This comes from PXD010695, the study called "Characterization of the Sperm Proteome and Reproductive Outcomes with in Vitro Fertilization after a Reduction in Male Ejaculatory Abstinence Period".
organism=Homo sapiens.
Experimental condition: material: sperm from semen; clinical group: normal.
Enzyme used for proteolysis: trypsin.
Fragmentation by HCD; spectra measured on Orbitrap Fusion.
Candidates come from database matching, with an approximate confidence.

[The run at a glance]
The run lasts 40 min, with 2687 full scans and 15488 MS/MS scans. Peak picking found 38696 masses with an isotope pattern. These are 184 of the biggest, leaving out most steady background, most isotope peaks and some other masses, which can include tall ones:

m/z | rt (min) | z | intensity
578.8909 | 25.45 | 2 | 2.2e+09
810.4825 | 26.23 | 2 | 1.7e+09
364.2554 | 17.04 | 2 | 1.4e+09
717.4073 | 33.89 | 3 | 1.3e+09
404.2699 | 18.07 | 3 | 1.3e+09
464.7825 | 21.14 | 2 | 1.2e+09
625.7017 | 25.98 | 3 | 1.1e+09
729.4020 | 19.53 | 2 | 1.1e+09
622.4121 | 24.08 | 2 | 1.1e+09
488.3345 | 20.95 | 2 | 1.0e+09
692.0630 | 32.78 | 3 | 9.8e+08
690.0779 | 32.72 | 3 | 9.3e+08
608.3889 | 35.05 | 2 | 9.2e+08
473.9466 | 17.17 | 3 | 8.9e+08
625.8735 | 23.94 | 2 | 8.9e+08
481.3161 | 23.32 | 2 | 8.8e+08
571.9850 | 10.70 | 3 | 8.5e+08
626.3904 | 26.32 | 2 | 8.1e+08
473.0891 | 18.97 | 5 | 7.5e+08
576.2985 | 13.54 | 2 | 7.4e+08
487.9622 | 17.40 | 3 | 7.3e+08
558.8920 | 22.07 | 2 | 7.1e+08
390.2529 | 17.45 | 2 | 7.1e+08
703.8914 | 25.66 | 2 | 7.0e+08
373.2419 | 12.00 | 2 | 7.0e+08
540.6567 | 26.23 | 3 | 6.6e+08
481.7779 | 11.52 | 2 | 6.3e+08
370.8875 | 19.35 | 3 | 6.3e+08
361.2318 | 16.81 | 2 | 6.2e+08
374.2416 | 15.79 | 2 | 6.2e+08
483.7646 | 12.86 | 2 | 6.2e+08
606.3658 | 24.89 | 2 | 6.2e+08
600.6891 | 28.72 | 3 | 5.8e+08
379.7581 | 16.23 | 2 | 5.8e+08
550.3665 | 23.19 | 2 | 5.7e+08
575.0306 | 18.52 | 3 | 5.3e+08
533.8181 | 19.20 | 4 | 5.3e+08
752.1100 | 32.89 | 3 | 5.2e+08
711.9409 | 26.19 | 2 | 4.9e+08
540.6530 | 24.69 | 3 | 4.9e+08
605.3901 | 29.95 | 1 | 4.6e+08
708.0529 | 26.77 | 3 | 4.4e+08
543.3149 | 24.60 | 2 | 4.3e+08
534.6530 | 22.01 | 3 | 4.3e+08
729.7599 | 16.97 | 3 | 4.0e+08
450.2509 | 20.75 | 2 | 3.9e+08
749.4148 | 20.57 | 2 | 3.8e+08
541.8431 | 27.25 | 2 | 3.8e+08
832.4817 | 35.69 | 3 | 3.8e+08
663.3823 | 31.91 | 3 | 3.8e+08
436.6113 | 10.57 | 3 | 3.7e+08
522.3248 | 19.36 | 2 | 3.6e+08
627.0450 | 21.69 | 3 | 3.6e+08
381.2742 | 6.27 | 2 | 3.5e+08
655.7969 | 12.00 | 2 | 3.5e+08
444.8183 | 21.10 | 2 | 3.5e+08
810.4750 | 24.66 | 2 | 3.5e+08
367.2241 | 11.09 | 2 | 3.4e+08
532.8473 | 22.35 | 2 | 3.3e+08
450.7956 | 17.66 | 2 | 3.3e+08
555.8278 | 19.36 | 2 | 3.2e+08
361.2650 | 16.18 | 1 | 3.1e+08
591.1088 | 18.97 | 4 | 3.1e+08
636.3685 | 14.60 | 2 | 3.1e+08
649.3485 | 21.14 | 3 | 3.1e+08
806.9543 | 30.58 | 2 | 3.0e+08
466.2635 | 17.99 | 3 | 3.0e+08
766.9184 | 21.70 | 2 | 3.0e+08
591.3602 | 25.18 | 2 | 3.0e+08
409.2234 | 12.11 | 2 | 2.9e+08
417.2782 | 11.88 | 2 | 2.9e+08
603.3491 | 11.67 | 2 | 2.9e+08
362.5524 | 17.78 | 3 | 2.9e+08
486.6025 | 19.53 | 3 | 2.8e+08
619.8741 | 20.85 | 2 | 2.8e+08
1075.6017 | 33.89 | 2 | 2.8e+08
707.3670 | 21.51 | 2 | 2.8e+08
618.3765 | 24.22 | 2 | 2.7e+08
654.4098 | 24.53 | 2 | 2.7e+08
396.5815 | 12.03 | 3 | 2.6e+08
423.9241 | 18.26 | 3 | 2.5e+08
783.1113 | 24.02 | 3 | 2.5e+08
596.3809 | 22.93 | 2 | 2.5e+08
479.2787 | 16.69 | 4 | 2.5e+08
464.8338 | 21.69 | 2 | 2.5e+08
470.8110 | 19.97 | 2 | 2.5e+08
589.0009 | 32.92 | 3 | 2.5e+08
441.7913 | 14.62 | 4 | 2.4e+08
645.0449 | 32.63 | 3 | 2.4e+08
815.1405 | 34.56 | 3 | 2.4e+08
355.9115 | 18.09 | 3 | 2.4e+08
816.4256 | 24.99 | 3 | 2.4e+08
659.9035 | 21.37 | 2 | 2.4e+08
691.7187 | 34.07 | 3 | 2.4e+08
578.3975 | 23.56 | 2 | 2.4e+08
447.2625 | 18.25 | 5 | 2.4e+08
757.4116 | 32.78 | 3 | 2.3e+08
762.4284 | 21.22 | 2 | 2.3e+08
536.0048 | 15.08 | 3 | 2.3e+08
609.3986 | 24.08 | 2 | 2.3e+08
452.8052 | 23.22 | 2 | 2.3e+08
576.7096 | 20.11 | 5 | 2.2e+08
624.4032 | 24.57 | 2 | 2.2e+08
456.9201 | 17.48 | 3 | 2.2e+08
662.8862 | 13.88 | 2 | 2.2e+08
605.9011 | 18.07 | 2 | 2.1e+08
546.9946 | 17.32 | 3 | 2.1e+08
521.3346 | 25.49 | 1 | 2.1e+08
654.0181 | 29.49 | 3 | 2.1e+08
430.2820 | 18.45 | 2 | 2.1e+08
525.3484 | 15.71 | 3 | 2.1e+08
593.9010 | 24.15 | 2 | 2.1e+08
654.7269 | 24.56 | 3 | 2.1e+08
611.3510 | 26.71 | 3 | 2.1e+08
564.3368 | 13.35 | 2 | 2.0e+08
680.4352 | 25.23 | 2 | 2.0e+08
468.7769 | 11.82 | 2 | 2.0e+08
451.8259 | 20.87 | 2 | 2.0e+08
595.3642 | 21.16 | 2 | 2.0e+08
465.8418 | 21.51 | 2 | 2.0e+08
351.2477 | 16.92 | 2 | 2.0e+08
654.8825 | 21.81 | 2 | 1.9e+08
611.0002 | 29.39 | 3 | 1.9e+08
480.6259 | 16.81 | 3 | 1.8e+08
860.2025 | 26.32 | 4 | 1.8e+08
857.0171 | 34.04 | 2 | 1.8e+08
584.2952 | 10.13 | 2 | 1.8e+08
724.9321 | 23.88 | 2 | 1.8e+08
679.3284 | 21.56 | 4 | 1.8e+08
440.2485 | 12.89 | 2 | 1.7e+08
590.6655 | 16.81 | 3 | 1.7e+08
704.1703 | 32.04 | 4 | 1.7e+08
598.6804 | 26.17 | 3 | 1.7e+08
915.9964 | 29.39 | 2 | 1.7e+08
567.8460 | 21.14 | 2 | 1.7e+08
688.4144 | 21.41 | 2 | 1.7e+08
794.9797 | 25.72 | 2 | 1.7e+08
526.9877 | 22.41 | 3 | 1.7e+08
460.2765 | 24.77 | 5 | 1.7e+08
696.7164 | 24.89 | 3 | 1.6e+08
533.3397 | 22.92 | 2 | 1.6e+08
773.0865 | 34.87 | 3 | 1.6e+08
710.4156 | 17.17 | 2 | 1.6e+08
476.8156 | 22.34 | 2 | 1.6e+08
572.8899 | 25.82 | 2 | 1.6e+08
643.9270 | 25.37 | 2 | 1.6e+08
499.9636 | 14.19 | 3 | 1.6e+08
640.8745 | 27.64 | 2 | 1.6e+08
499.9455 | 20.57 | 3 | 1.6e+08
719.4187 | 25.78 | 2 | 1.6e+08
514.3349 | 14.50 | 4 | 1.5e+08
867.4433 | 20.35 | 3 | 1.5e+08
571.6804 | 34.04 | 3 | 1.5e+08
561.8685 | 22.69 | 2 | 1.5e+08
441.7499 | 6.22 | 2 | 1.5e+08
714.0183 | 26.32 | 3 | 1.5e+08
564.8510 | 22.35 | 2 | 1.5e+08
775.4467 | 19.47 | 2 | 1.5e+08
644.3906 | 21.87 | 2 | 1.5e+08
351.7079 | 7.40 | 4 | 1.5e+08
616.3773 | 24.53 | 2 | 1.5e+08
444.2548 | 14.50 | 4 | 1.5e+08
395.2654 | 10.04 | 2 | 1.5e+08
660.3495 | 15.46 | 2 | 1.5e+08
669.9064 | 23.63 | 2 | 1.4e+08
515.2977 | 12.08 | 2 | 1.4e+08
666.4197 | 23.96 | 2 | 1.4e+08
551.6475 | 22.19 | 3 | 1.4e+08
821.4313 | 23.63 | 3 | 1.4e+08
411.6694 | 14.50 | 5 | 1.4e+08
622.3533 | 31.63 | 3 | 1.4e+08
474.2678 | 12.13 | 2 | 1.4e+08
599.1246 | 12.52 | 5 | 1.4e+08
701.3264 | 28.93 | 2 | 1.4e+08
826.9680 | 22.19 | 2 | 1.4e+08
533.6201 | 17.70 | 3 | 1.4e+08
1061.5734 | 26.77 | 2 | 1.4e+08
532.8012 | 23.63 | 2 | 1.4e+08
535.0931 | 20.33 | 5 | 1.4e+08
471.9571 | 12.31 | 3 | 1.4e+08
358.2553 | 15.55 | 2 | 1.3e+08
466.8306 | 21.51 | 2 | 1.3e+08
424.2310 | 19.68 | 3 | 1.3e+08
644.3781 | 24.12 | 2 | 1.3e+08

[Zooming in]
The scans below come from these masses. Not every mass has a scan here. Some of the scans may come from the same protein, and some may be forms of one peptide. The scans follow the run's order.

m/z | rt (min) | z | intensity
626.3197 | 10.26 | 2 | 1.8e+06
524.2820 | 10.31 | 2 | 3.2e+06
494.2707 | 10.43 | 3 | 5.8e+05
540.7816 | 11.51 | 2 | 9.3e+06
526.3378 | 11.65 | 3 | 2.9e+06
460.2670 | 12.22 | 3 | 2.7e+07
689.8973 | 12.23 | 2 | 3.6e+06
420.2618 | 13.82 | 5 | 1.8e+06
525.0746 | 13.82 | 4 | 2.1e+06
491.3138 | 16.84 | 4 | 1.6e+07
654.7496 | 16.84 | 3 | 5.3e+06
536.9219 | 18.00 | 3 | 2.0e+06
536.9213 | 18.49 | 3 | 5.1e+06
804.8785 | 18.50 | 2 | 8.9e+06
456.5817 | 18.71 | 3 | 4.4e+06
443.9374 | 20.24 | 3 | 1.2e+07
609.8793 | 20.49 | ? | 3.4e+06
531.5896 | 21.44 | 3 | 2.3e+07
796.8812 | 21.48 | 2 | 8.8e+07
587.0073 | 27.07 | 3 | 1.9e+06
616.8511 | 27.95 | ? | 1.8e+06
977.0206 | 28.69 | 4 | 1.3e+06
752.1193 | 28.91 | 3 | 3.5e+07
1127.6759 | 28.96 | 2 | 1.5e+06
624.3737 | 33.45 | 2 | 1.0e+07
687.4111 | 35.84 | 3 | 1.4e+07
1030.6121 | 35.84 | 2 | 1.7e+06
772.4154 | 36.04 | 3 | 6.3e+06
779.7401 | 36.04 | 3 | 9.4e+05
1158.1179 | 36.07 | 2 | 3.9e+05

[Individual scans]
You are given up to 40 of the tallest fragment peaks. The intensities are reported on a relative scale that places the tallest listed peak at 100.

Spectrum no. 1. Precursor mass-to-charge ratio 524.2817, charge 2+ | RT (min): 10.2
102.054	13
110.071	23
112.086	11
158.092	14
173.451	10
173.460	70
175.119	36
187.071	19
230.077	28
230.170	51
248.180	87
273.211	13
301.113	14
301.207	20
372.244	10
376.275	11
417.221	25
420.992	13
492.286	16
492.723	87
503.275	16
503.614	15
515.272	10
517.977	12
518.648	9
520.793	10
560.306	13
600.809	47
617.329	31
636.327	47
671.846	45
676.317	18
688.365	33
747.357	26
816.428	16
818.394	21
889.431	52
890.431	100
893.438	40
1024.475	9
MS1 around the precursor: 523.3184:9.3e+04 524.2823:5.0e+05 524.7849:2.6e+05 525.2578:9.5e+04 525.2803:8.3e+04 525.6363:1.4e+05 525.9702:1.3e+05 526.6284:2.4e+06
Rank 1: (+229.16)-AAGMGAQGR, 0.99
From: Inositol 1,4,5-trisphosphate-gated calcium channel ITPR3 (ITPR3, Q14573)
Explained peaks:
| m/z | ion |
|---|---|
| 112.086 | imm R-NH3 |
| 158.092 | y1-NH3+ |
| 175.119 | y1+ |
| 230.170 | intact tag |
| 273.211 | a1+ |
| 301.207 | b1+ |
| 372.244 | b2+ |
| 515.272 | precursor-H2O++ |
| 560.306 | b4+ |
| 617.329 | b5+ |
| 676.317 | y7+ |
| 688.365 | b6+ |
| 747.357 | y8+ |
| 816.428 | b7+ |

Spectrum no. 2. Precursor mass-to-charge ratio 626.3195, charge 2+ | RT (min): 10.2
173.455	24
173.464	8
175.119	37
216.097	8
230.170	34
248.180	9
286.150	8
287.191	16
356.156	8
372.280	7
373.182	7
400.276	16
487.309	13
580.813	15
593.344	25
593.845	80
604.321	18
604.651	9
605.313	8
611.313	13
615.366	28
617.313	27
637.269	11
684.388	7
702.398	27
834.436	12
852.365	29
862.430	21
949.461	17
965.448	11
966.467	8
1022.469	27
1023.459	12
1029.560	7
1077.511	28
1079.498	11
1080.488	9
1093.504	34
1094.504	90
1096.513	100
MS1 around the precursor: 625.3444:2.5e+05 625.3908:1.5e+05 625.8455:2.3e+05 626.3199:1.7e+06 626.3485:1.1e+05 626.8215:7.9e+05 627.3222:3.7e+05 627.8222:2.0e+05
Rank 1: (+229.16)-GLSQSC(+57.02)SQR, 0.99
From: Coiled-coil domain-containing protein 116 (CCDC116, Q8IYX3)
Explained peaks:
| m/z | ion |
|---|---|
| 175.119 | y1+ |
| 230.170 | intact tag |
| 286.150 | y2-NH3+ |
| 287.191 | b1+ |
| 372.280 | a2+ |
| 373.182 | y3-NH3+ |
| 400.276 | b2+ |
| 487.309 | b3+ |
| 615.366 | b4+ |
| 617.313 | precursor-H2O++ |
| 637.269 | y5+ |
| 684.388 | b5-H2O+ |
| 702.398 | b5+ |
| 834.436 | a6+ |
| 852.365 | y7+ |
| 862.430 | b6+ |
| 949.461 | b7+ |
| 965.448 | y8+ |
| 1077.511 | b8+ |

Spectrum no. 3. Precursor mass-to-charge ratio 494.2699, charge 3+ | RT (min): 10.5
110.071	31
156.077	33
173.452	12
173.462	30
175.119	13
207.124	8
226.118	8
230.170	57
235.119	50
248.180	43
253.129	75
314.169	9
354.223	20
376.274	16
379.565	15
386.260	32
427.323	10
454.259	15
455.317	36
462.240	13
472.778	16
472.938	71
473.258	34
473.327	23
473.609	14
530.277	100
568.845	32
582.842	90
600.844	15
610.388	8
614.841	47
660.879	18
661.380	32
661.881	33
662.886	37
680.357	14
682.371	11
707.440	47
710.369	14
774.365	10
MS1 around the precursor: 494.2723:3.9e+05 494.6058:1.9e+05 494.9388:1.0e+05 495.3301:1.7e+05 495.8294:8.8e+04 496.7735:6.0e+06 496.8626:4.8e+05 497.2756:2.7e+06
Rank 1: (+229.16)-QDGPM(+15.99)PK(+229.16)PH, 0.98
From: Vesicle-associated membrane protein-associated protein A (VAPA, Q9P0L0)
Explained peaks:
| m/z | ion |
|---|---|
| 110.071 | imm H |
| 156.077 | y1+ |
| 230.170 | intact tag |
| 235.119 | y2-H2O+ |
| 253.129 | y2+ |
| 354.223 | y4++ |
| 472.938 | precursor-CH4SO+++ |
| 473.258 | b2+ |
| 530.277 | b3+ |
| 610.388 | y3+ |
| 614.841 | b7++ |
| 707.440 | y4+ |
| 710.369 | b5-CH4SO+ |
| 774.365 | b5+ |

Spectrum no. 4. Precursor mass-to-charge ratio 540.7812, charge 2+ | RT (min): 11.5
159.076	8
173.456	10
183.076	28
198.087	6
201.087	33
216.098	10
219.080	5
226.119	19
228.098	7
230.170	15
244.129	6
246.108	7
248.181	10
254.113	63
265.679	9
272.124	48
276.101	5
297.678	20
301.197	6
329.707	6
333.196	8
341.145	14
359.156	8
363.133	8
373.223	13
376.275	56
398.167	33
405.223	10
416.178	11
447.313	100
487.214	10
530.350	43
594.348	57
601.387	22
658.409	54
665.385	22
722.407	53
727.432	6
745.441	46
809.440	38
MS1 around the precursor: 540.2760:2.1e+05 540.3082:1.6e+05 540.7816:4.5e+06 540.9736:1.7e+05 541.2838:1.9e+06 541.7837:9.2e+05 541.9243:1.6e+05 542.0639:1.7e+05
Rank 1: (+42.01)-ASASGAM(+15.99)AK(+229.16), 0.99
From: Vesicle-associated membrane protein-associated protein A (VAPA, Q9P0L0)
Explained peaks:
| m/z | ion |
|---|---|
| 159.076 | SA internal |
| 183.076 | b2-H2O+ |
| 198.087 | ASG-H2O internal |
| 201.087 | b2+ |
| 216.098 | ASG internal |
| 219.080 | AM(+15.99) internal |
| 228.098 | SAS-H2O internal |
| 230.170 | intact tag |
| 244.129 | a3+ |
| 246.108 | SAS internal |
| 254.113 | b3-H2O+ |
| 272.124 | b3+ |
| 276.101 | GAM(+15.99) internal |
| 301.197 | y4-CH4SO++ |
| 333.196 | y4++ |
| 341.145 | b4-H2O+ |
| 359.156 | b4+ |
| 363.133 | SGAM(+15.99) internal |
| 373.223 | y6-CH4SO++ |
| 376.275 | y1+ |
| 398.167 | b5-H2O+ |
| 405.223 | y6++ |
| 416.178 | b5+ |
| 447.313 | y2+ |
| 487.214 | b6+ |
| 530.350 | y3-CH4SO+ |
| 594.348 | y3+ |
| 601.387 | y4-CH4SO+ |
| 658.409 | y5-CH4SO+ |
| 665.385 | y4+ |
| 722.407 | y5+ |
| 745.441 | y6-CH4SO+ |
| 809.440 | y6+ |

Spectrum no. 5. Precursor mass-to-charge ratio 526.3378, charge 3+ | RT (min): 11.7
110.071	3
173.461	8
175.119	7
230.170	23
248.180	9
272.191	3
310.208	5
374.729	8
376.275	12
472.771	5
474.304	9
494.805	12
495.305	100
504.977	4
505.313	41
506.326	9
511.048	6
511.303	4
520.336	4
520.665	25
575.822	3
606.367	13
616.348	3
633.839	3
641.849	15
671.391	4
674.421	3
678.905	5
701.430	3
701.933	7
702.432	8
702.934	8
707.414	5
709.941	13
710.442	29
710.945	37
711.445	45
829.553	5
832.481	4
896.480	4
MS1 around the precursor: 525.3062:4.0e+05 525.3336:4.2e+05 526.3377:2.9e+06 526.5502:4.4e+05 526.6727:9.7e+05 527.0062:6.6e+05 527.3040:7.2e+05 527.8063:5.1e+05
Rank 1: (+229.16)-K(+229.16)LEESK(+229.16)R, 0.35
From: Coiled-coil domain-containing protein 116 (CCDC116, Q8IYX3), if the peptide is right
Explained peaks:
| m/z | ion |
|---|---|
| 175.119 | y1+ |
| 230.170 | intact tag |
| 310.208 | y3++ |
| 374.729 | y4++ |
| 520.336 | precursor-H2O+++ |
| 520.665 | precursor-NH3+++ |
| 829.553 | b3+ |

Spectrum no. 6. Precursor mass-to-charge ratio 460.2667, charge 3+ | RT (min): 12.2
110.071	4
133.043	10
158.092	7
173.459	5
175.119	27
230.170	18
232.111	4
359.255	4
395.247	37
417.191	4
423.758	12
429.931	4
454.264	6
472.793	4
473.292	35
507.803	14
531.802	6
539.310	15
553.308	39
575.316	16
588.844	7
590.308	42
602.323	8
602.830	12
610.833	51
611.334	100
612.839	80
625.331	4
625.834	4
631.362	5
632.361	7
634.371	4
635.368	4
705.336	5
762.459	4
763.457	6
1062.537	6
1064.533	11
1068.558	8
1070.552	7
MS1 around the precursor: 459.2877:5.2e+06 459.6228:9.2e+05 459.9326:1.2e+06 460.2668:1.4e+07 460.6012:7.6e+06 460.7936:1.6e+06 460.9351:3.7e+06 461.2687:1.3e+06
Rank 1: (+229.16)-SK(+229.16)DGVC(+57.02)VR, 0.99
From: Puromycin-sensitive aminopeptidase (NPEPPS, P55786)
Explained peaks:
| m/z | ion |
|---|---|
| 133.043 | imm C(cam) |
| 158.092 | y1-NH3+ |
| 175.119 | y1+ |
| 230.170 | intact tag |
| 395.247 | b3++ |
| 417.191 | y3-NH3+ |
| 423.758 | b4++ |
| 454.264 | precursor-H2O+++ |
| 473.292 | b5++ |
| 531.802 | y7++ |
| 553.308 | b6++ |
| 590.308 | y5+ |
| 705.336 | y6+ |

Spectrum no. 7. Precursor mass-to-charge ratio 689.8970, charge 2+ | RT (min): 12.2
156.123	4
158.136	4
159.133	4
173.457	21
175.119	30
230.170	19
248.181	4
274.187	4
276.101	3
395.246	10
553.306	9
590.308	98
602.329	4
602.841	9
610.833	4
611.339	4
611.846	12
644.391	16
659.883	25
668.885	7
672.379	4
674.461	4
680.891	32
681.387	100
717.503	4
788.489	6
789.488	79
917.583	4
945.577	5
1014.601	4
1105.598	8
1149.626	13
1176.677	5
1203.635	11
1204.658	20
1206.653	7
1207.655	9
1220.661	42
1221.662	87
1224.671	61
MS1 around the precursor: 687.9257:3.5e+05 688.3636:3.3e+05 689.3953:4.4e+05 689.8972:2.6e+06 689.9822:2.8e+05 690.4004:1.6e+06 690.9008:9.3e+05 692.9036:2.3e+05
The same neutral mass as scan 6, in a different charge state and at about the same time. The peaks in common include that scan's b6++, y1+ and y5+.
Rank 1: (+229.16)-SK(+229.16)DGVC(+57.02)VR, 0.99
From: Puromycin-sensitive aminopeptidase (NPEPPS, P55786)
Explained peaks:
| m/z | ion |
|---|---|
| 175.119 | y1+ |
| 230.170 | intact tag |
| 274.187 | y2+ |
| 553.306 | b6++ |
| 590.308 | y5+ |
| 602.841 | b7++ |
| 674.461 | b2+ |
| 680.891 | precursor-H2O++ |
| 681.387 | precursor-NH3++ |
| 789.488 | b3+ |
| 917.583 | a5+ |
| 945.577 | b5+ |
| 1105.598 | b6+ |

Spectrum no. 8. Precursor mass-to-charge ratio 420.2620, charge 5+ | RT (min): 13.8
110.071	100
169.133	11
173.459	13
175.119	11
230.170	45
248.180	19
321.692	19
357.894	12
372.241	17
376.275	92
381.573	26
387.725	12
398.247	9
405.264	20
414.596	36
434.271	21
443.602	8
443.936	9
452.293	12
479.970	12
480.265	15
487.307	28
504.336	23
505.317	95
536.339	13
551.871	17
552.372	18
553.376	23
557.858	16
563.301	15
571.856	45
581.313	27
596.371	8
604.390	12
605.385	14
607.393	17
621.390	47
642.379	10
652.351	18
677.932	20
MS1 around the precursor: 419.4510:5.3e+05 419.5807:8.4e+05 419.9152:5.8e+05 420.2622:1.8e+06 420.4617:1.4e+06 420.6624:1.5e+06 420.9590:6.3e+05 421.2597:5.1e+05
Rank 1: (+229.16)-RK(+229.16)EAQAVLTHEK(+229.16), 0.99
From: Probable E3 ubiquitin-protein ligase TRIML1 (TRIML1, Q8N9V2)
Explained peaks:
| m/z | ion |
|---|---|
| 110.071 | imm H |
| 230.170 | intact tag |
| 321.692 | y3++ |
| 357.894 | b5+++ |
| 376.275 | y1+ |
| 381.573 | b6+++ |
| 414.596 | b7+++ |
| 452.293 | b8+++ |
| 487.307 | y2-H2O+ |
| 505.317 | y2+ |
| 536.339 | b5++ |
| 571.856 | b6++ |
| 621.390 | b7++ |
| 642.379 | y3+ |
| 677.932 | b8++ |

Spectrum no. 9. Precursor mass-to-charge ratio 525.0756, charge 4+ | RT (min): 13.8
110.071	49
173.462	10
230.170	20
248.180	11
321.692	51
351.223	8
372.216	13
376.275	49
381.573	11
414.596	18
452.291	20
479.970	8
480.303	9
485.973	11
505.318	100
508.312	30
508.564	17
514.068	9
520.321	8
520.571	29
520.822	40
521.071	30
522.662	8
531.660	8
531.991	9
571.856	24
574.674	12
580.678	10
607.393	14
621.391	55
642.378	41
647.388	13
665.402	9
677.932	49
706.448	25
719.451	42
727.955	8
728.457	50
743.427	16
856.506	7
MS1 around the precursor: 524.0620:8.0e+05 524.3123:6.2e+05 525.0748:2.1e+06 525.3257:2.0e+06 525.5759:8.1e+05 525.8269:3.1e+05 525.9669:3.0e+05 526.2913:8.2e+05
The same neutral mass as scan 8, at another charge and at about the same time. The peaks in common include that scan's b7++, b7+++, b8++, b8+++, y1+, y2+, y3+ and y3++.
Rank 1: (+229.16)-RK(+229.16)EAQAVLTHEK(+229.16), 0.99
From: Probable E3 ubiquitin-protein ligase TRIML1 (TRIML1, Q8N9V2)
Explained peaks:
| m/z | ion |
|---|---|
| 110.071 | imm H |
| 230.170 | intact tag |
| 321.692 | y3++ |
| 372.216 | y4++ |
| 376.275 | y1+ |
| 381.573 | b6+++ |
| 414.596 | b7+++ |
| 452.291 | b8+++ |
| 485.973 | b9+++ |
| 505.318 | y2+ |
| 520.571 | precursor-H2O++++ |
| 520.822 | precursor-NH3++++ |
| 521.071 | precursor-NH3++++ iso1 |
| 531.660 | b10+++ |
| 531.991 | b10+++ iso1 |
| 571.856 | b6++ |
| 574.674 | b11+++ |
| 621.391 | b7++ |
| 642.378 | y3+ |
| 677.932 | b8++ |
| 719.451 | b9-H2O++ |
| 728.457 | b9++ |
| 743.427 | y4+ |
| 856.506 | y5+ |

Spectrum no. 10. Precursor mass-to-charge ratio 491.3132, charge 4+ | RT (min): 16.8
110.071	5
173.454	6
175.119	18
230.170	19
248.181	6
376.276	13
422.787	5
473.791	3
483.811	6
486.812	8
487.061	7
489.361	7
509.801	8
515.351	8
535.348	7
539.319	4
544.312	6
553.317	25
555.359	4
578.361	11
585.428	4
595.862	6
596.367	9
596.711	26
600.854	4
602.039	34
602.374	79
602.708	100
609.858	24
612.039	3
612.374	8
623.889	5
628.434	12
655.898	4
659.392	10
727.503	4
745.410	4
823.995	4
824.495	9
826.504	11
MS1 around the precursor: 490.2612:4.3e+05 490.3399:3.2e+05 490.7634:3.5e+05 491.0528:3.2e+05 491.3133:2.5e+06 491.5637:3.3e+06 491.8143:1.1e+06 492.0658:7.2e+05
Rank 1: (+229.16)-EK(+229.16)GSSASLVLK(+229.16)R, 0.99
From: Solute carrier family 25 member 3 (SLC25A3, Q00325)
Explained peaks:
| m/z | ion |
|---|---|
| 175.119 | y1+ |
| 230.170 | intact tag |
| 486.812 | precursor-H2O++++ |
| 487.061 | precursor-NH3++++ |
| 509.801 | b6++ |
| 515.351 | y2-NH3+ |
| 535.348 | y11+++ |
| 544.312 | b7-H2O++ |
| 553.317 | b7++ |
| 596.711 | b11+++ |
| 600.854 | b8-H2O++ |
| 609.858 | b8++ |
| 623.889 | y10++ |
| 628.434 | y3-NH3+ |
| 659.392 | b9++ |
| 727.503 | y4-NH3+ |

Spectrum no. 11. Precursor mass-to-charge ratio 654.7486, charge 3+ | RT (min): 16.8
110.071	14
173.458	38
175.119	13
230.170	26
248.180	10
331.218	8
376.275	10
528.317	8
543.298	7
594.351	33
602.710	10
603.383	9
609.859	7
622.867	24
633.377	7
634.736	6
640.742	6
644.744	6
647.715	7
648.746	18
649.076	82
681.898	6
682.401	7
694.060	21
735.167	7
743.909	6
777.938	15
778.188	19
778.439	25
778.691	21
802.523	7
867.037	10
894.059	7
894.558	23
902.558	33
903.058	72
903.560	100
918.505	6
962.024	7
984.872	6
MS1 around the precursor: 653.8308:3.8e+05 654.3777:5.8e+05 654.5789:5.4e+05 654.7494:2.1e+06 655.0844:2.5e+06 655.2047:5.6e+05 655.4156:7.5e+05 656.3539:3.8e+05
Rank 1: (+229.16)-EK(+229.16)GSSASLVLK(+229.16)R, 0.90
From: Solute carrier family 25 member 3 (SLC25A3, Q00325)
Explained peaks:
| m/z | ion |
|---|---|
| 175.119 | y1+ |
| 230.170 | intact tag |
| 331.218 | a1+ |
| 609.859 | b8++ |
| 648.746 | precursor-H2O+++ |
| 649.076 | precursor-NH3+++ |
| 802.523 | y11++ |
| 894.558 | b11++ |

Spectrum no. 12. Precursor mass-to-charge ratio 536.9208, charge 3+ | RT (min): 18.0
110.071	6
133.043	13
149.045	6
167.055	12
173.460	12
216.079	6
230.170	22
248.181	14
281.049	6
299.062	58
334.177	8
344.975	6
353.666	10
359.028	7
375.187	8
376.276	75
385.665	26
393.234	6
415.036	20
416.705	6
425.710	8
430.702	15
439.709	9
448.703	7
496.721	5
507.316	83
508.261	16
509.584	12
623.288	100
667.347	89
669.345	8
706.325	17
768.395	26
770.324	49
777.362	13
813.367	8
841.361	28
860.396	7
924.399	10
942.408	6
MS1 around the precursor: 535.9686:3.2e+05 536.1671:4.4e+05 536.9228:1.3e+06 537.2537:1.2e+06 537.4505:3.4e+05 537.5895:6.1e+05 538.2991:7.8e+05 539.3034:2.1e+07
Rank 1: (+229.16)-YDDM(+15.99)ATC(+57.02)MK(+229.16), 0.99
From: 14-3-3 protein theta (YWHAQ, P27348)
Explained peaks:
| m/z | ion |
|---|---|
| 133.043 | imm C(cam) |
| 230.170 | intact tag |
| 334.177 | y3++ |
| 376.276 | y1+ |
| 393.234 | b1+ |
| 507.316 | y2+ |
| 508.261 | b2+ |
| 623.288 | b3+ |
| 667.347 | y3+ |
| 706.325 | b4-CH4SO+ |
| 768.395 | y4+ |
| 770.324 | b4+ |
| 777.362 | b5-CH4SO+ |
| 813.367 | a5+ |
| 841.361 | b5+ |
| 924.399 | b6-H2O+ |
| 942.408 | b6+ |

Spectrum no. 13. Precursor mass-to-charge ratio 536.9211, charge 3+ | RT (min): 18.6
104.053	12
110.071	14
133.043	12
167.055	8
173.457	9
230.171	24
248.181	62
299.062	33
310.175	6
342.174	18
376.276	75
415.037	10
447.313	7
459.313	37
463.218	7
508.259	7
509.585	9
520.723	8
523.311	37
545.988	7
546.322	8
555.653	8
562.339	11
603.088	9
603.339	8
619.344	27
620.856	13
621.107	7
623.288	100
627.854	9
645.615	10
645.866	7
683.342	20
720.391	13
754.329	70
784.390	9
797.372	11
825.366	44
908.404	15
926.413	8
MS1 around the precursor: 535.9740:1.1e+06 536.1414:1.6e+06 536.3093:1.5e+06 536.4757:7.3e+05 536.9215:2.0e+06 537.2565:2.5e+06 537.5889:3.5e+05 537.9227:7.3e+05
The same precursor as scan 12. A modification may sit on another residue here, which would move the fragments between the two sites. The peaks in common include that scan's b2+, b3+ and y1+.
Rank 1: (+229.16)-YDDMATC(+57.02)M(+15.99)K(+229.16), 0.99
From: 14-3-3 protein theta (YWHAQ, P27348)
Explained peaks:
| m/z | ion |
|---|---|
| 104.053 | imm M |
| 133.043 | imm C(cam) |
| 230.171 | intact tag |
| 310.175 | y3-CH4SO++ |
| 342.174 | y3++ |
| 376.276 | y1+ |
| 459.313 | y2-CH4SO+ |
| 508.259 | b2+ |
| 523.311 | y2+ |
| 619.344 | y3-CH4SO+ |
| 623.288 | b3+ |
| 683.342 | y3+ |
| 720.391 | y4-CH4SO+ |
| 754.329 | b4+ |
| 784.390 | y4+ |
| 797.372 | a5+ |
| 825.366 | b5+ |
| 908.404 | b6-H2O+ |
| 926.413 | b6+ |

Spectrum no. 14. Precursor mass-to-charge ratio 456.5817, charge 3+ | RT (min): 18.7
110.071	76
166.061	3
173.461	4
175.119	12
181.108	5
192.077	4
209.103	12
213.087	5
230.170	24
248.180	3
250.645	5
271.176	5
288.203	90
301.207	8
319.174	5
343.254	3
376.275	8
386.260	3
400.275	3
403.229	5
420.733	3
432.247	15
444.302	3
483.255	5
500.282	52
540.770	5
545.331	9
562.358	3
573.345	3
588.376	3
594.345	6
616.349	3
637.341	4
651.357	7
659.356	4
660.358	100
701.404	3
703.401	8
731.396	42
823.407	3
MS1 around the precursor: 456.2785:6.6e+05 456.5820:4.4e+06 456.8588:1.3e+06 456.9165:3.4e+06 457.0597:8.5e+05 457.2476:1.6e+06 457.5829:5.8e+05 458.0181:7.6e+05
Rank 1: (+229.16)-AMLDAHPDIR, 0.99
From: Protein-tyrosine sulfotransferase 1 (TPST1, O60507)
Explained peaks:
| m/z | ion |
|---|---|
| 110.071 | imm H |
| 175.119 | y1+ |
| 181.108 | AH-CO internal |
| 209.103 | AH internal |
| 213.087 | PD internal |
| 230.170 | intact tag |
| 250.645 | y4++ |
| 271.176 | y2-NH3+ |
| 288.203 | y2+ |
| 301.207 | b1+ |
| 319.174 | y5++ |
| 403.229 | y3+ |
| 432.247 | b2+ |
| 483.255 | b7++ |
| 500.282 | y4+ |
| 540.770 | b8++ |
| 545.331 | b3+ |
| 637.341 | y5+ |
| 660.358 | b4+ |
| 703.401 | a5+ |
| 731.396 | b5+ |
| 823.407 | y7+ |

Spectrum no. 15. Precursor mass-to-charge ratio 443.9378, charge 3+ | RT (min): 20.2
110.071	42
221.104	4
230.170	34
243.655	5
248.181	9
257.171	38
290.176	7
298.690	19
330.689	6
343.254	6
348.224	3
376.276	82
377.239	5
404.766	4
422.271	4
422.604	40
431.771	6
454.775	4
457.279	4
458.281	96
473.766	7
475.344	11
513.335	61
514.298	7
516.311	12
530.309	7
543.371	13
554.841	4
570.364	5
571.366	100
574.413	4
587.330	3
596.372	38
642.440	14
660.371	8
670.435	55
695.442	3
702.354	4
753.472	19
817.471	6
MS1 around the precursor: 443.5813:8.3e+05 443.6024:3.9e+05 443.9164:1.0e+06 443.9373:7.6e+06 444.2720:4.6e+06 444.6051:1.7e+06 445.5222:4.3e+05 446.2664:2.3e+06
Rank 1: (+229.16)-LDIVM(+15.99)HK(+229.16), 0.99
From: Olfactomedin-4 (OLFM4, Q6UX06)
Explained peaks:
| m/z | ion |
|---|---|
| 110.071 | imm H |
| 230.170 | intact tag |
| 257.171 | y2++ |
| 298.690 | y3-CH4SO++ |
| 330.689 | y3++ |
| 343.254 | b1+ |
| 376.276 | y1+ |
| 422.604 | precursor-CH4SO+++ |
| 458.281 | b2+ |
| 513.335 | y2+ |
| 543.371 | a3+ |
| 571.366 | b3+ |
| 596.372 | y3-CH4SO+ |
| 642.440 | a4+ |
| 660.371 | y3+ |
| 670.435 | b4+ |
| 695.442 | y4-CH4SO+ |
| 753.472 | b5-CH4SO+ |
| 817.471 | b5+ |

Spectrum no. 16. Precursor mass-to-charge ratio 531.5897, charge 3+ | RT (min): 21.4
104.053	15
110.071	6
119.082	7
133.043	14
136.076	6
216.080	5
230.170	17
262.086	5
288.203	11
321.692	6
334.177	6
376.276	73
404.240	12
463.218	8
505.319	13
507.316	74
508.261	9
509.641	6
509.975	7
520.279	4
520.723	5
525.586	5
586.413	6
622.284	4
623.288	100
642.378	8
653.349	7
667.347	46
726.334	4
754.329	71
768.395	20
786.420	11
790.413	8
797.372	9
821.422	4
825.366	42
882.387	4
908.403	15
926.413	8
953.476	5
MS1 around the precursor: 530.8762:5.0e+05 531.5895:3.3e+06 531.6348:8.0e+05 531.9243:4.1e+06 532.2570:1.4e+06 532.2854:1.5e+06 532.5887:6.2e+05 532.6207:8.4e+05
Against scan 12, this peptide measures about 15.99 Da lighter. The peaks in common include that scan's b2+, b3+, y1+, y2+, y3+, y3++ and y4+. Shifted by that mass: that scan's b4+ to 754.329, b5+ to 825.366, b6+ to 926.413.
Rank 1: (+229.16)-YDDMATC(+57.02)MK(+229.16), 0.99
From: 14-3-3 protein theta (YWHAQ, P27348)
Explained peaks:
| m/z | ion |
|---|---|
| 104.053 | imm M |
| 133.043 | imm C(cam) |
| 136.076 | imm Y |
| 230.170 | intact tag |
| 262.086 | TC(+57.02) internal |
| 334.177 | y3++ |
| 376.276 | y1+ |
| 507.316 | y2+ |
| 508.261 | b2+ |
| 525.586 | precursor-H2O+++ |
| 623.288 | b3+ |
| 667.347 | y3+ |
| 726.334 | a4+ |
| 754.329 | b4+ |
| 768.395 | y4+ |
| 797.372 | a5+ |
| 821.422 | y5-H2O+ |
| 825.366 | b5+ |
| 908.403 | b6-H2O+ |
| 926.413 | b6+ |

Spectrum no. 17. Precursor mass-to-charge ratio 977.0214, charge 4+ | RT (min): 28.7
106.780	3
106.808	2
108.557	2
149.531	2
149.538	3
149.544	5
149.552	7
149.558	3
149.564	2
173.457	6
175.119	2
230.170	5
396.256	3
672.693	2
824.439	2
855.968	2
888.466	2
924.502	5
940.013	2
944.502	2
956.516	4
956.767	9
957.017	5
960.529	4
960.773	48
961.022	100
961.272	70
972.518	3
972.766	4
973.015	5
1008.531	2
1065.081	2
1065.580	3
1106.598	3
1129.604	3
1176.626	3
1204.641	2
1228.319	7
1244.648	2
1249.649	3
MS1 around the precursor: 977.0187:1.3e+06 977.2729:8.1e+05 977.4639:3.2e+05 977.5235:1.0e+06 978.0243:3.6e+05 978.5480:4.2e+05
Rank 1: (+229.16)-M(+15.99)HQFLK(+229.16)EEEQLQLQLLEQEEK(+229.16)ENMR selected as M+1, 0.90
From: Probable E3 ubiquitin-protein ligase TRIML1 (TRIML1, Q8N9V2)
Explained peaks:
| m/z | ion |
|---|---|
| 175.119 | y1+ |
| 230.170 | intact tag |
| 672.693 | b12+++ |
| 824.439 | y11++ |
| 888.466 | y12++ |
| 944.502 | b11++ |
| 960.773 | precursor-CH4SO++++ |
| 961.022 | precursor-CH4SO++++ iso1 |
| 961.272 | precursor-CH4SO++++ iso2 |
| 972.518 | precursor-NH3++++ |
| 972.766 | precursor-NH3++++ iso1 |
| 973.015 | precursor-NH3++++ iso2 |
| 1008.531 | b12++ |
| 1065.081 | b13++ |
| 1065.580 | y15++ |
| 1129.604 | y16++ |
| 1176.626 | y24+++ |
| 1249.649 | y18-H2O++ |

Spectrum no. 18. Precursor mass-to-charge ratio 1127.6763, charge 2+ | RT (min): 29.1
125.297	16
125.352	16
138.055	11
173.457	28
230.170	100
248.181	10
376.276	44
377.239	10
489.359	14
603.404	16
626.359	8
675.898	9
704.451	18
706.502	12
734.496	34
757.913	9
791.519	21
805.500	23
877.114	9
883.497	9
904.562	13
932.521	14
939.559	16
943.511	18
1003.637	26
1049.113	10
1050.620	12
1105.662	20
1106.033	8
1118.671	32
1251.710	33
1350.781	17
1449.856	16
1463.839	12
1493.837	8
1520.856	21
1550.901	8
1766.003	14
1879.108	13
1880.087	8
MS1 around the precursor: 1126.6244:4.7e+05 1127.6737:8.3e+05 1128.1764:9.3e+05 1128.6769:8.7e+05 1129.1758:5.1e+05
Rank 1: (+229.16)-FK(+229.16)GPFTDVVTTNLK(+229.16), 0.99
From: Vesicle-associated membrane protein-associated protein A (VAPA, Q9P0L0)
Explained peaks:
| m/z | ion |
|---|---|
| 230.170 | intact tag |
| 376.276 | y1+ |
| 377.239 | b1+ |
| 489.359 | y2+ |
| 603.404 | y3+ |
| 626.359 | b7++ |
| 675.898 | b8++ |
| 704.451 | y4+ |
| 706.502 | a2+ |
| 734.496 | b2+ |
| 791.519 | b3+ |
| 805.500 | y5+ |
| 883.497 | b12++ |
| 904.562 | y6+ |
| 939.559 | y13++ |
| 1003.637 | y7+ |
| 1118.671 | y8+ |
| 1251.710 | b7+ |
| 1350.781 | b8+ |
| 1449.856 | b9+ |
| 1463.839 | y11+ |
| 1520.856 | y12+ |
| 1550.901 | b10+ |
| 1766.003 | b12+ |

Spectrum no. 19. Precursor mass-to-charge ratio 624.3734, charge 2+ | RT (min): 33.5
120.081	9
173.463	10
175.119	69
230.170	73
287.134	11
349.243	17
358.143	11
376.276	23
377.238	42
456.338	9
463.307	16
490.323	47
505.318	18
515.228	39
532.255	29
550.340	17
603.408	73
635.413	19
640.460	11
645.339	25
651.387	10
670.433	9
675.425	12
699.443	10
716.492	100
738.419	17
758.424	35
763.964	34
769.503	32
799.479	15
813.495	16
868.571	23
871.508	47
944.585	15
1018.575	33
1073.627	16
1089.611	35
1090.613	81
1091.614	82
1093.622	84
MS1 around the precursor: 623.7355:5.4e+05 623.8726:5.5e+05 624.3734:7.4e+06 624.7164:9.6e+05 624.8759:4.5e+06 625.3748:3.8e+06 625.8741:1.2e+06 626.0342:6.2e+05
Rank 1: (+229.16)-FLILPMER, 0.99
From: Ciliogenesis-associated TTC17-interacting protein (CATIP, Q7Z7H3)
Explained peaks:
| m/z | ion |
|---|---|
| 120.081 | imm F |
| 175.119 | y1+ |
| 230.170 | intact tag |
| 287.134 | y2-NH3+ |
| 349.243 | a1+ |
| 358.143 | PME internal |
| 377.238 | b1+ |
| 490.323 | b2+ |
| 515.228 | y4-NH3+ |
| 532.255 | y4+ |
| 603.408 | b3+ |
| 645.339 | y5+ |
| 716.492 | b4+ |
| 758.424 | y6+ |
| 871.508 | y7+ |
| 944.585 | b6+ |
| 1073.627 | b7+ |

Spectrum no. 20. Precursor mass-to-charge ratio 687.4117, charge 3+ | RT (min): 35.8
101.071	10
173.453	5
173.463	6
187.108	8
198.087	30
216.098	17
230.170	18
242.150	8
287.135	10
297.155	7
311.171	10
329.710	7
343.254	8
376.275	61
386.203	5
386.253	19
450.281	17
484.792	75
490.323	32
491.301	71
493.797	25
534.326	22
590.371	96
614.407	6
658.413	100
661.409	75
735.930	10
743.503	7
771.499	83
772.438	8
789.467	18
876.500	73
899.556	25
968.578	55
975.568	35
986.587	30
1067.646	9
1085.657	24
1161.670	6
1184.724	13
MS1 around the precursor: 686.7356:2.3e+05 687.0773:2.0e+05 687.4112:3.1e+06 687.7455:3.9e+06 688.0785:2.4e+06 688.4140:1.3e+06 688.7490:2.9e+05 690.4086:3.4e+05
Rank 1: (+229.16)-LFPALQSVVSQAVDK(+229.16), 0.99
From: Coiled-coil domain-containing protein 116 (CCDC116, Q8IYX3)
Explained peaks:
| m/z | ion |
|---|---|
| 101.071 | imm Q |
| 187.108 | SV internal |
| 198.087 | QS-H2O internal |
| 216.098 | QS internal |
| 230.170 | intact tag |
| 242.150 | LQ internal |
| 287.135 | SQA internal |
| 343.254 | b1+ |
| 376.275 | y1+ |
| 386.203 | VSQA internal |
| 490.323 | b2+ |
| 491.301 | y2+ |
| 590.371 | y3+ |
| 658.413 | b4+ |
| 661.409 | y4+ |
| 743.503 | a5+ |
| 771.499 | b5+ |
| 772.438 | y5-NH3+ |
| 789.467 | y5+ |
| 876.500 | y6+ |
| 899.556 | b6+ |
| 968.578 | b7-H2O+ |
| 975.568 | y7+ |
| 986.587 | b7+ |
| 1067.646 | b8-H2O+ |
| 1085.657 | b8+ |
| 1161.670 | y9+ |
| 1184.724 | b9+ |

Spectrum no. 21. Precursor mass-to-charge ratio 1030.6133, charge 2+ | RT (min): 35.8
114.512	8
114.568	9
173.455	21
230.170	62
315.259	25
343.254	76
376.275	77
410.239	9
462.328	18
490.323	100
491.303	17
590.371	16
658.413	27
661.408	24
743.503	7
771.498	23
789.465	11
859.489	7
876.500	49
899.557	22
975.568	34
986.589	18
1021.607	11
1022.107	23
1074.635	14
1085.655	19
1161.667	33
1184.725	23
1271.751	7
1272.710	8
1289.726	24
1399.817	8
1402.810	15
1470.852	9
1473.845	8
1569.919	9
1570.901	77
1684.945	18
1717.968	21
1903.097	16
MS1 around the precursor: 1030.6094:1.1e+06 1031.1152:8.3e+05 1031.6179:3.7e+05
Same neutral mass as scan 20, at another charge and at about the same time. Recurring here: scan 20's y1+, y2+, y3+, y4+, y5+, y6+, y7+ and y9+.
Rank 1: (+229.16)-LFPALQSVVSQAVDK(+229.16), 0.99
From: Coiled-coil domain-containing protein 116 (CCDC116, Q8IYX3)
Explained peaks:
| m/z | ion |
|---|---|
| 230.170 | intact tag |
| 315.259 | a1+ |
| 343.254 | b1+ |
| 376.275 | y1+ |
| 410.239 | PALQ internal |
| 462.328 | a2+ |
| 490.323 | b2+ |
| 491.303 | y2+ |
| 590.371 | y3+ |
| 658.413 | b4+ |
| 661.408 | y4+ |
| 743.503 | a5+ |
| 771.498 | b5+ |
| 789.465 | y5+ |
| 859.489 | y14++ |
| 876.500 | y6+ |
| 899.557 | b6+ |
| 975.568 | y7+ |
| 986.589 | b7+ |
| 1021.607 | precursor-H2O++ |
| 1022.107 | precursor-NH3++ |
| 1074.635 | y8+ |
| 1085.655 | b8+ |
| 1161.667 | y9+ |
| 1184.725 | b9+ |
| 1271.751 | b10+ |
| 1272.710 | y10-NH3+ |
| 1289.726 | y10+ |
| 1399.817 | b11+ |
| 1402.810 | y11+ |
| 1470.852 | b12+ |
| 1473.845 | y12+ |
| 1569.919 | b13+ |
| 1570.901 | y13+ |
| 1684.945 | b14+ |
| 1717.968 | y14+ |

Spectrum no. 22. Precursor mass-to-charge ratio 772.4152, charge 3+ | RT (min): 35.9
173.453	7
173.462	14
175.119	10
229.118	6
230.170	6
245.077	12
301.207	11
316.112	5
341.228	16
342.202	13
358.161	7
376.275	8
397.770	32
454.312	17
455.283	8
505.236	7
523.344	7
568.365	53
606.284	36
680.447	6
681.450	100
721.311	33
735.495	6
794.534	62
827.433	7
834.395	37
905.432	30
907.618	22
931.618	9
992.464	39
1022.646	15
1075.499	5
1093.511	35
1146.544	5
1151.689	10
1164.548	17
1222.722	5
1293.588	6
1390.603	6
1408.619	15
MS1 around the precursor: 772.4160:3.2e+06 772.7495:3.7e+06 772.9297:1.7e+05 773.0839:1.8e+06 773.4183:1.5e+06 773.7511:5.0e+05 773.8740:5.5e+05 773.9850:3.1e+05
Rank 1: (+229.16)-APGIILLDEATSALDTSNER, 0.99
From: ATP-binding cassette sub-family B member 6 (ABCB6, Q9NP58)
Explained peaks:
| m/z | ion |
|---|---|
| 175.119 | y1+ |
| 229.118 | LD internal |
| 230.170 | intact tag |
| 245.077 | DE internal |
| 301.207 | b1+ |
| 316.112 | DEA internal |
| 342.202 | LLD internal |
| 358.161 | LDE internal |
| 455.283 | b3+ |
| 505.236 | y4+ |
| 568.365 | b4+ |
| 606.284 | y5+ |
| 681.450 | b5+ |
| 721.311 | y6+ |
| 794.534 | b6+ |
| 834.395 | y7+ |
| 905.432 | y8+ |
| 907.618 | b7+ |
| 992.464 | y9+ |
| 1022.646 | b8+ |
| 1075.499 | y10-H2O+ |
| 1093.511 | y10+ |
| 1146.544 | y11-H2O+ |
| 1151.689 | b9+ |
| 1164.548 | y11+ |
| 1222.722 | b10+ |
| 1293.588 | y12+ |
| 1390.603 | y13-H2O+ |
| 1408.619 | y13+ |

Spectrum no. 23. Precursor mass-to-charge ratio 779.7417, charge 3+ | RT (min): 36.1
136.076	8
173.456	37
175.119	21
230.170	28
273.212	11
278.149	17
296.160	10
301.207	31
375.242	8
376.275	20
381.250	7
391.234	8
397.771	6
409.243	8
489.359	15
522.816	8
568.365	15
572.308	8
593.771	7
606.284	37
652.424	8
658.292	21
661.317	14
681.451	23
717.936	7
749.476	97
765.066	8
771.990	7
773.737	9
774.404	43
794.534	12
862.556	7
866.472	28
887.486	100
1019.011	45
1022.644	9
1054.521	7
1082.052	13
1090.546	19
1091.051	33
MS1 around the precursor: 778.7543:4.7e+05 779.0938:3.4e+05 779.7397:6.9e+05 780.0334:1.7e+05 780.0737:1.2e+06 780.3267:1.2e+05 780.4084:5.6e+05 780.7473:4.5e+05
Rank 1: (+229.16)-APGIILLDEATSALDTSNER plus a sodium ion in place of a proton (+21.982 Da), site not determined, 0.40
From: ATP-binding cassette sub-family B member 6 (ABCB6, Q9NP58), if the peptide is right
Explained peaks:
| m/z | ion |
|---|---|
| 175.119 | y1+ |
| 230.170 | intact tag |
| 273.212 | a1+ |
| 301.207 | b1+ |
| 381.250 | PGII internal |
| 568.365 | b4+ |
| 606.284 | y5+ |
| 658.292 | y12++ |
| 681.451 | b5+ |
| 773.737 | precursor-H2O+++ |
| 794.534 | b6+ |
| 1019.011 | y19++ |
| 1022.644 | b8+ |

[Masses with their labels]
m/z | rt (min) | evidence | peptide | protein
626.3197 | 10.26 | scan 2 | (+229.16)-GLSQSC(+57.02)SQR | CCDC116
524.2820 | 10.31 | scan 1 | (+229.16)-AAGMGAQGR | ITPR3
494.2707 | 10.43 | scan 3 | (+229.16)-QDGPM(+15.99)PK(+229.16)PH | VAPA
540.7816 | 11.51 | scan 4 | (+42.01)-ASASGAM(+15.99)AK(+229.16) | VAPA
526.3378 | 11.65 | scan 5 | (+229.16)-K(+229.16)LEESK(+229.16)R (only a guess) | CCDC116, if the peptide is right
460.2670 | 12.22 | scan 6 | (+229.16)-SK(+229.16)DGVC(+57.02)VR | NPEPPS
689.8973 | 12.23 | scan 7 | (+229.16)-SK(+229.16)DGVC(+57.02)VR | NPEPPS
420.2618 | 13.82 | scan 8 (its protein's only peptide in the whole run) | (+229.16)-RK(+229.16)EAQAVLTHEK(+229.16) | TRIML1 (rests on one peptide)
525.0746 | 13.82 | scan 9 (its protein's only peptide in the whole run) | (+229.16)-RK(+229.16)EAQAVLTHEK(+229.16) | TRIML1 (rests on one peptide)
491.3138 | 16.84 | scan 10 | (+229.16)-EK(+229.16)GSSASLVLK(+229.16)R | SLC25A3
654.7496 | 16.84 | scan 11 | (+229.16)-EK(+229.16)GSSASLVLK(+229.16)R | SLC25A3
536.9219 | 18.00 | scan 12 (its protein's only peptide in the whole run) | (+229.16)-YDDM(+15.99)ATC(+57.02)MK(+229.16) | YWHAQ (rests on one peptide)
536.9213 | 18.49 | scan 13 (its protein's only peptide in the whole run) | (+229.16)-YDDMATC(+57.02)M(+15.99)K(+229.16) | YWHAQ (rests on one peptide)
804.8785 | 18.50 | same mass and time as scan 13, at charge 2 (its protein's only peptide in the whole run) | (+229.16)-YDDMATC(+57.02)M(+15.99)K(+229.16) | YWHAQ (rests on one peptide)
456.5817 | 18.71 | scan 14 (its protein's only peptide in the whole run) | (+229.16)-AMLDAHPDIR | TPST1 (rests on one peptide)
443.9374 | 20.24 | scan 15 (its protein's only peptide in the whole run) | (+229.16)-LDIVM(+15.99)HK(+229.16) | OLFM4 (rests on one peptide)
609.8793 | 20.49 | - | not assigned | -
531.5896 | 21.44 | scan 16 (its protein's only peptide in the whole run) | (+229.16)-YDDMATC(+57.02)MK(+229.16) | YWHAQ (rests on one peptide)
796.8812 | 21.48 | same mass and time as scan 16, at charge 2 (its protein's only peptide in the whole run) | (+229.16)-YDDMATC(+57.02)MK(+229.16) | YWHAQ (rests on one peptide)
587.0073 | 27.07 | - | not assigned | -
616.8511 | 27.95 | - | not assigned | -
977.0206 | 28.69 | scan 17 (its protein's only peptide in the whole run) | (+229.16)-M(+15.99)HQFLK(+229.16)EEEQLQLQLLEQEEK(+229.16)ENMR selected as M+1 | TRIML1 (rests on one peptide)
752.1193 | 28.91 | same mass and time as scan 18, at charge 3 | (+229.16)-FK(+229.16)GPFTDVVTTNLK(+229.16) | VAPA
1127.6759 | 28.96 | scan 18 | (+229.16)-FK(+229.16)GPFTDVVTTNLK(+229.16) | VAPA
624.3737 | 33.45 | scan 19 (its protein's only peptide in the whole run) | (+229.16)-FLILPMER | CATIP (rests on one peptide)
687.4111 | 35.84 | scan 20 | (+229.16)-LFPALQSVVSQAVDK(+229.16) | CCDC116
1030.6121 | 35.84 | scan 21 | (+229.16)-LFPALQSVVSQAVDK(+229.16) | CCDC116
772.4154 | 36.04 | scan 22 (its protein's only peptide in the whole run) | (+229.16)-APGIILLDEATSALDTSNER | ABCB6 (rests on one peptide)
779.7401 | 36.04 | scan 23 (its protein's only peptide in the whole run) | (+229.16)-APGIILLDEATSALDTSNER, carrying a sodium ion in place of a proton (+21.982 Da) at an undetermined site (only a guess) | ABCB6, if the peptide is right (rests on one peptide)
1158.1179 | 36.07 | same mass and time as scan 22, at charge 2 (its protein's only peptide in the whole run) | (+229.16)-APGIILLDEATSALDTSNER | ABCB6 (rests on one peptide)

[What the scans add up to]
- Scans 2, 20 and 21: 2 peptides of Coiled-coil domain-containing protein 116 (CCDC116, Q8IYX3). These scans cover residues 209-217 and 309-323 of its 613 residues. Scan 5 may belong here too.
- Scans 3, 4 and 18: 3 peptides of Vesicle-associated membrane protein-associated protein A (VAPA, Q9P0L0). These scans cover residues 2-10, 25-38 and 155-163 of its 249 residues.
- Scans 8, 9 and 17: 2 peptides of Probable E3 ubiquitin-protein ligase TRIML1 (TRIML1, Q8N9V2). These scans cover residues 150-161 and 185-209 of its 468 residues.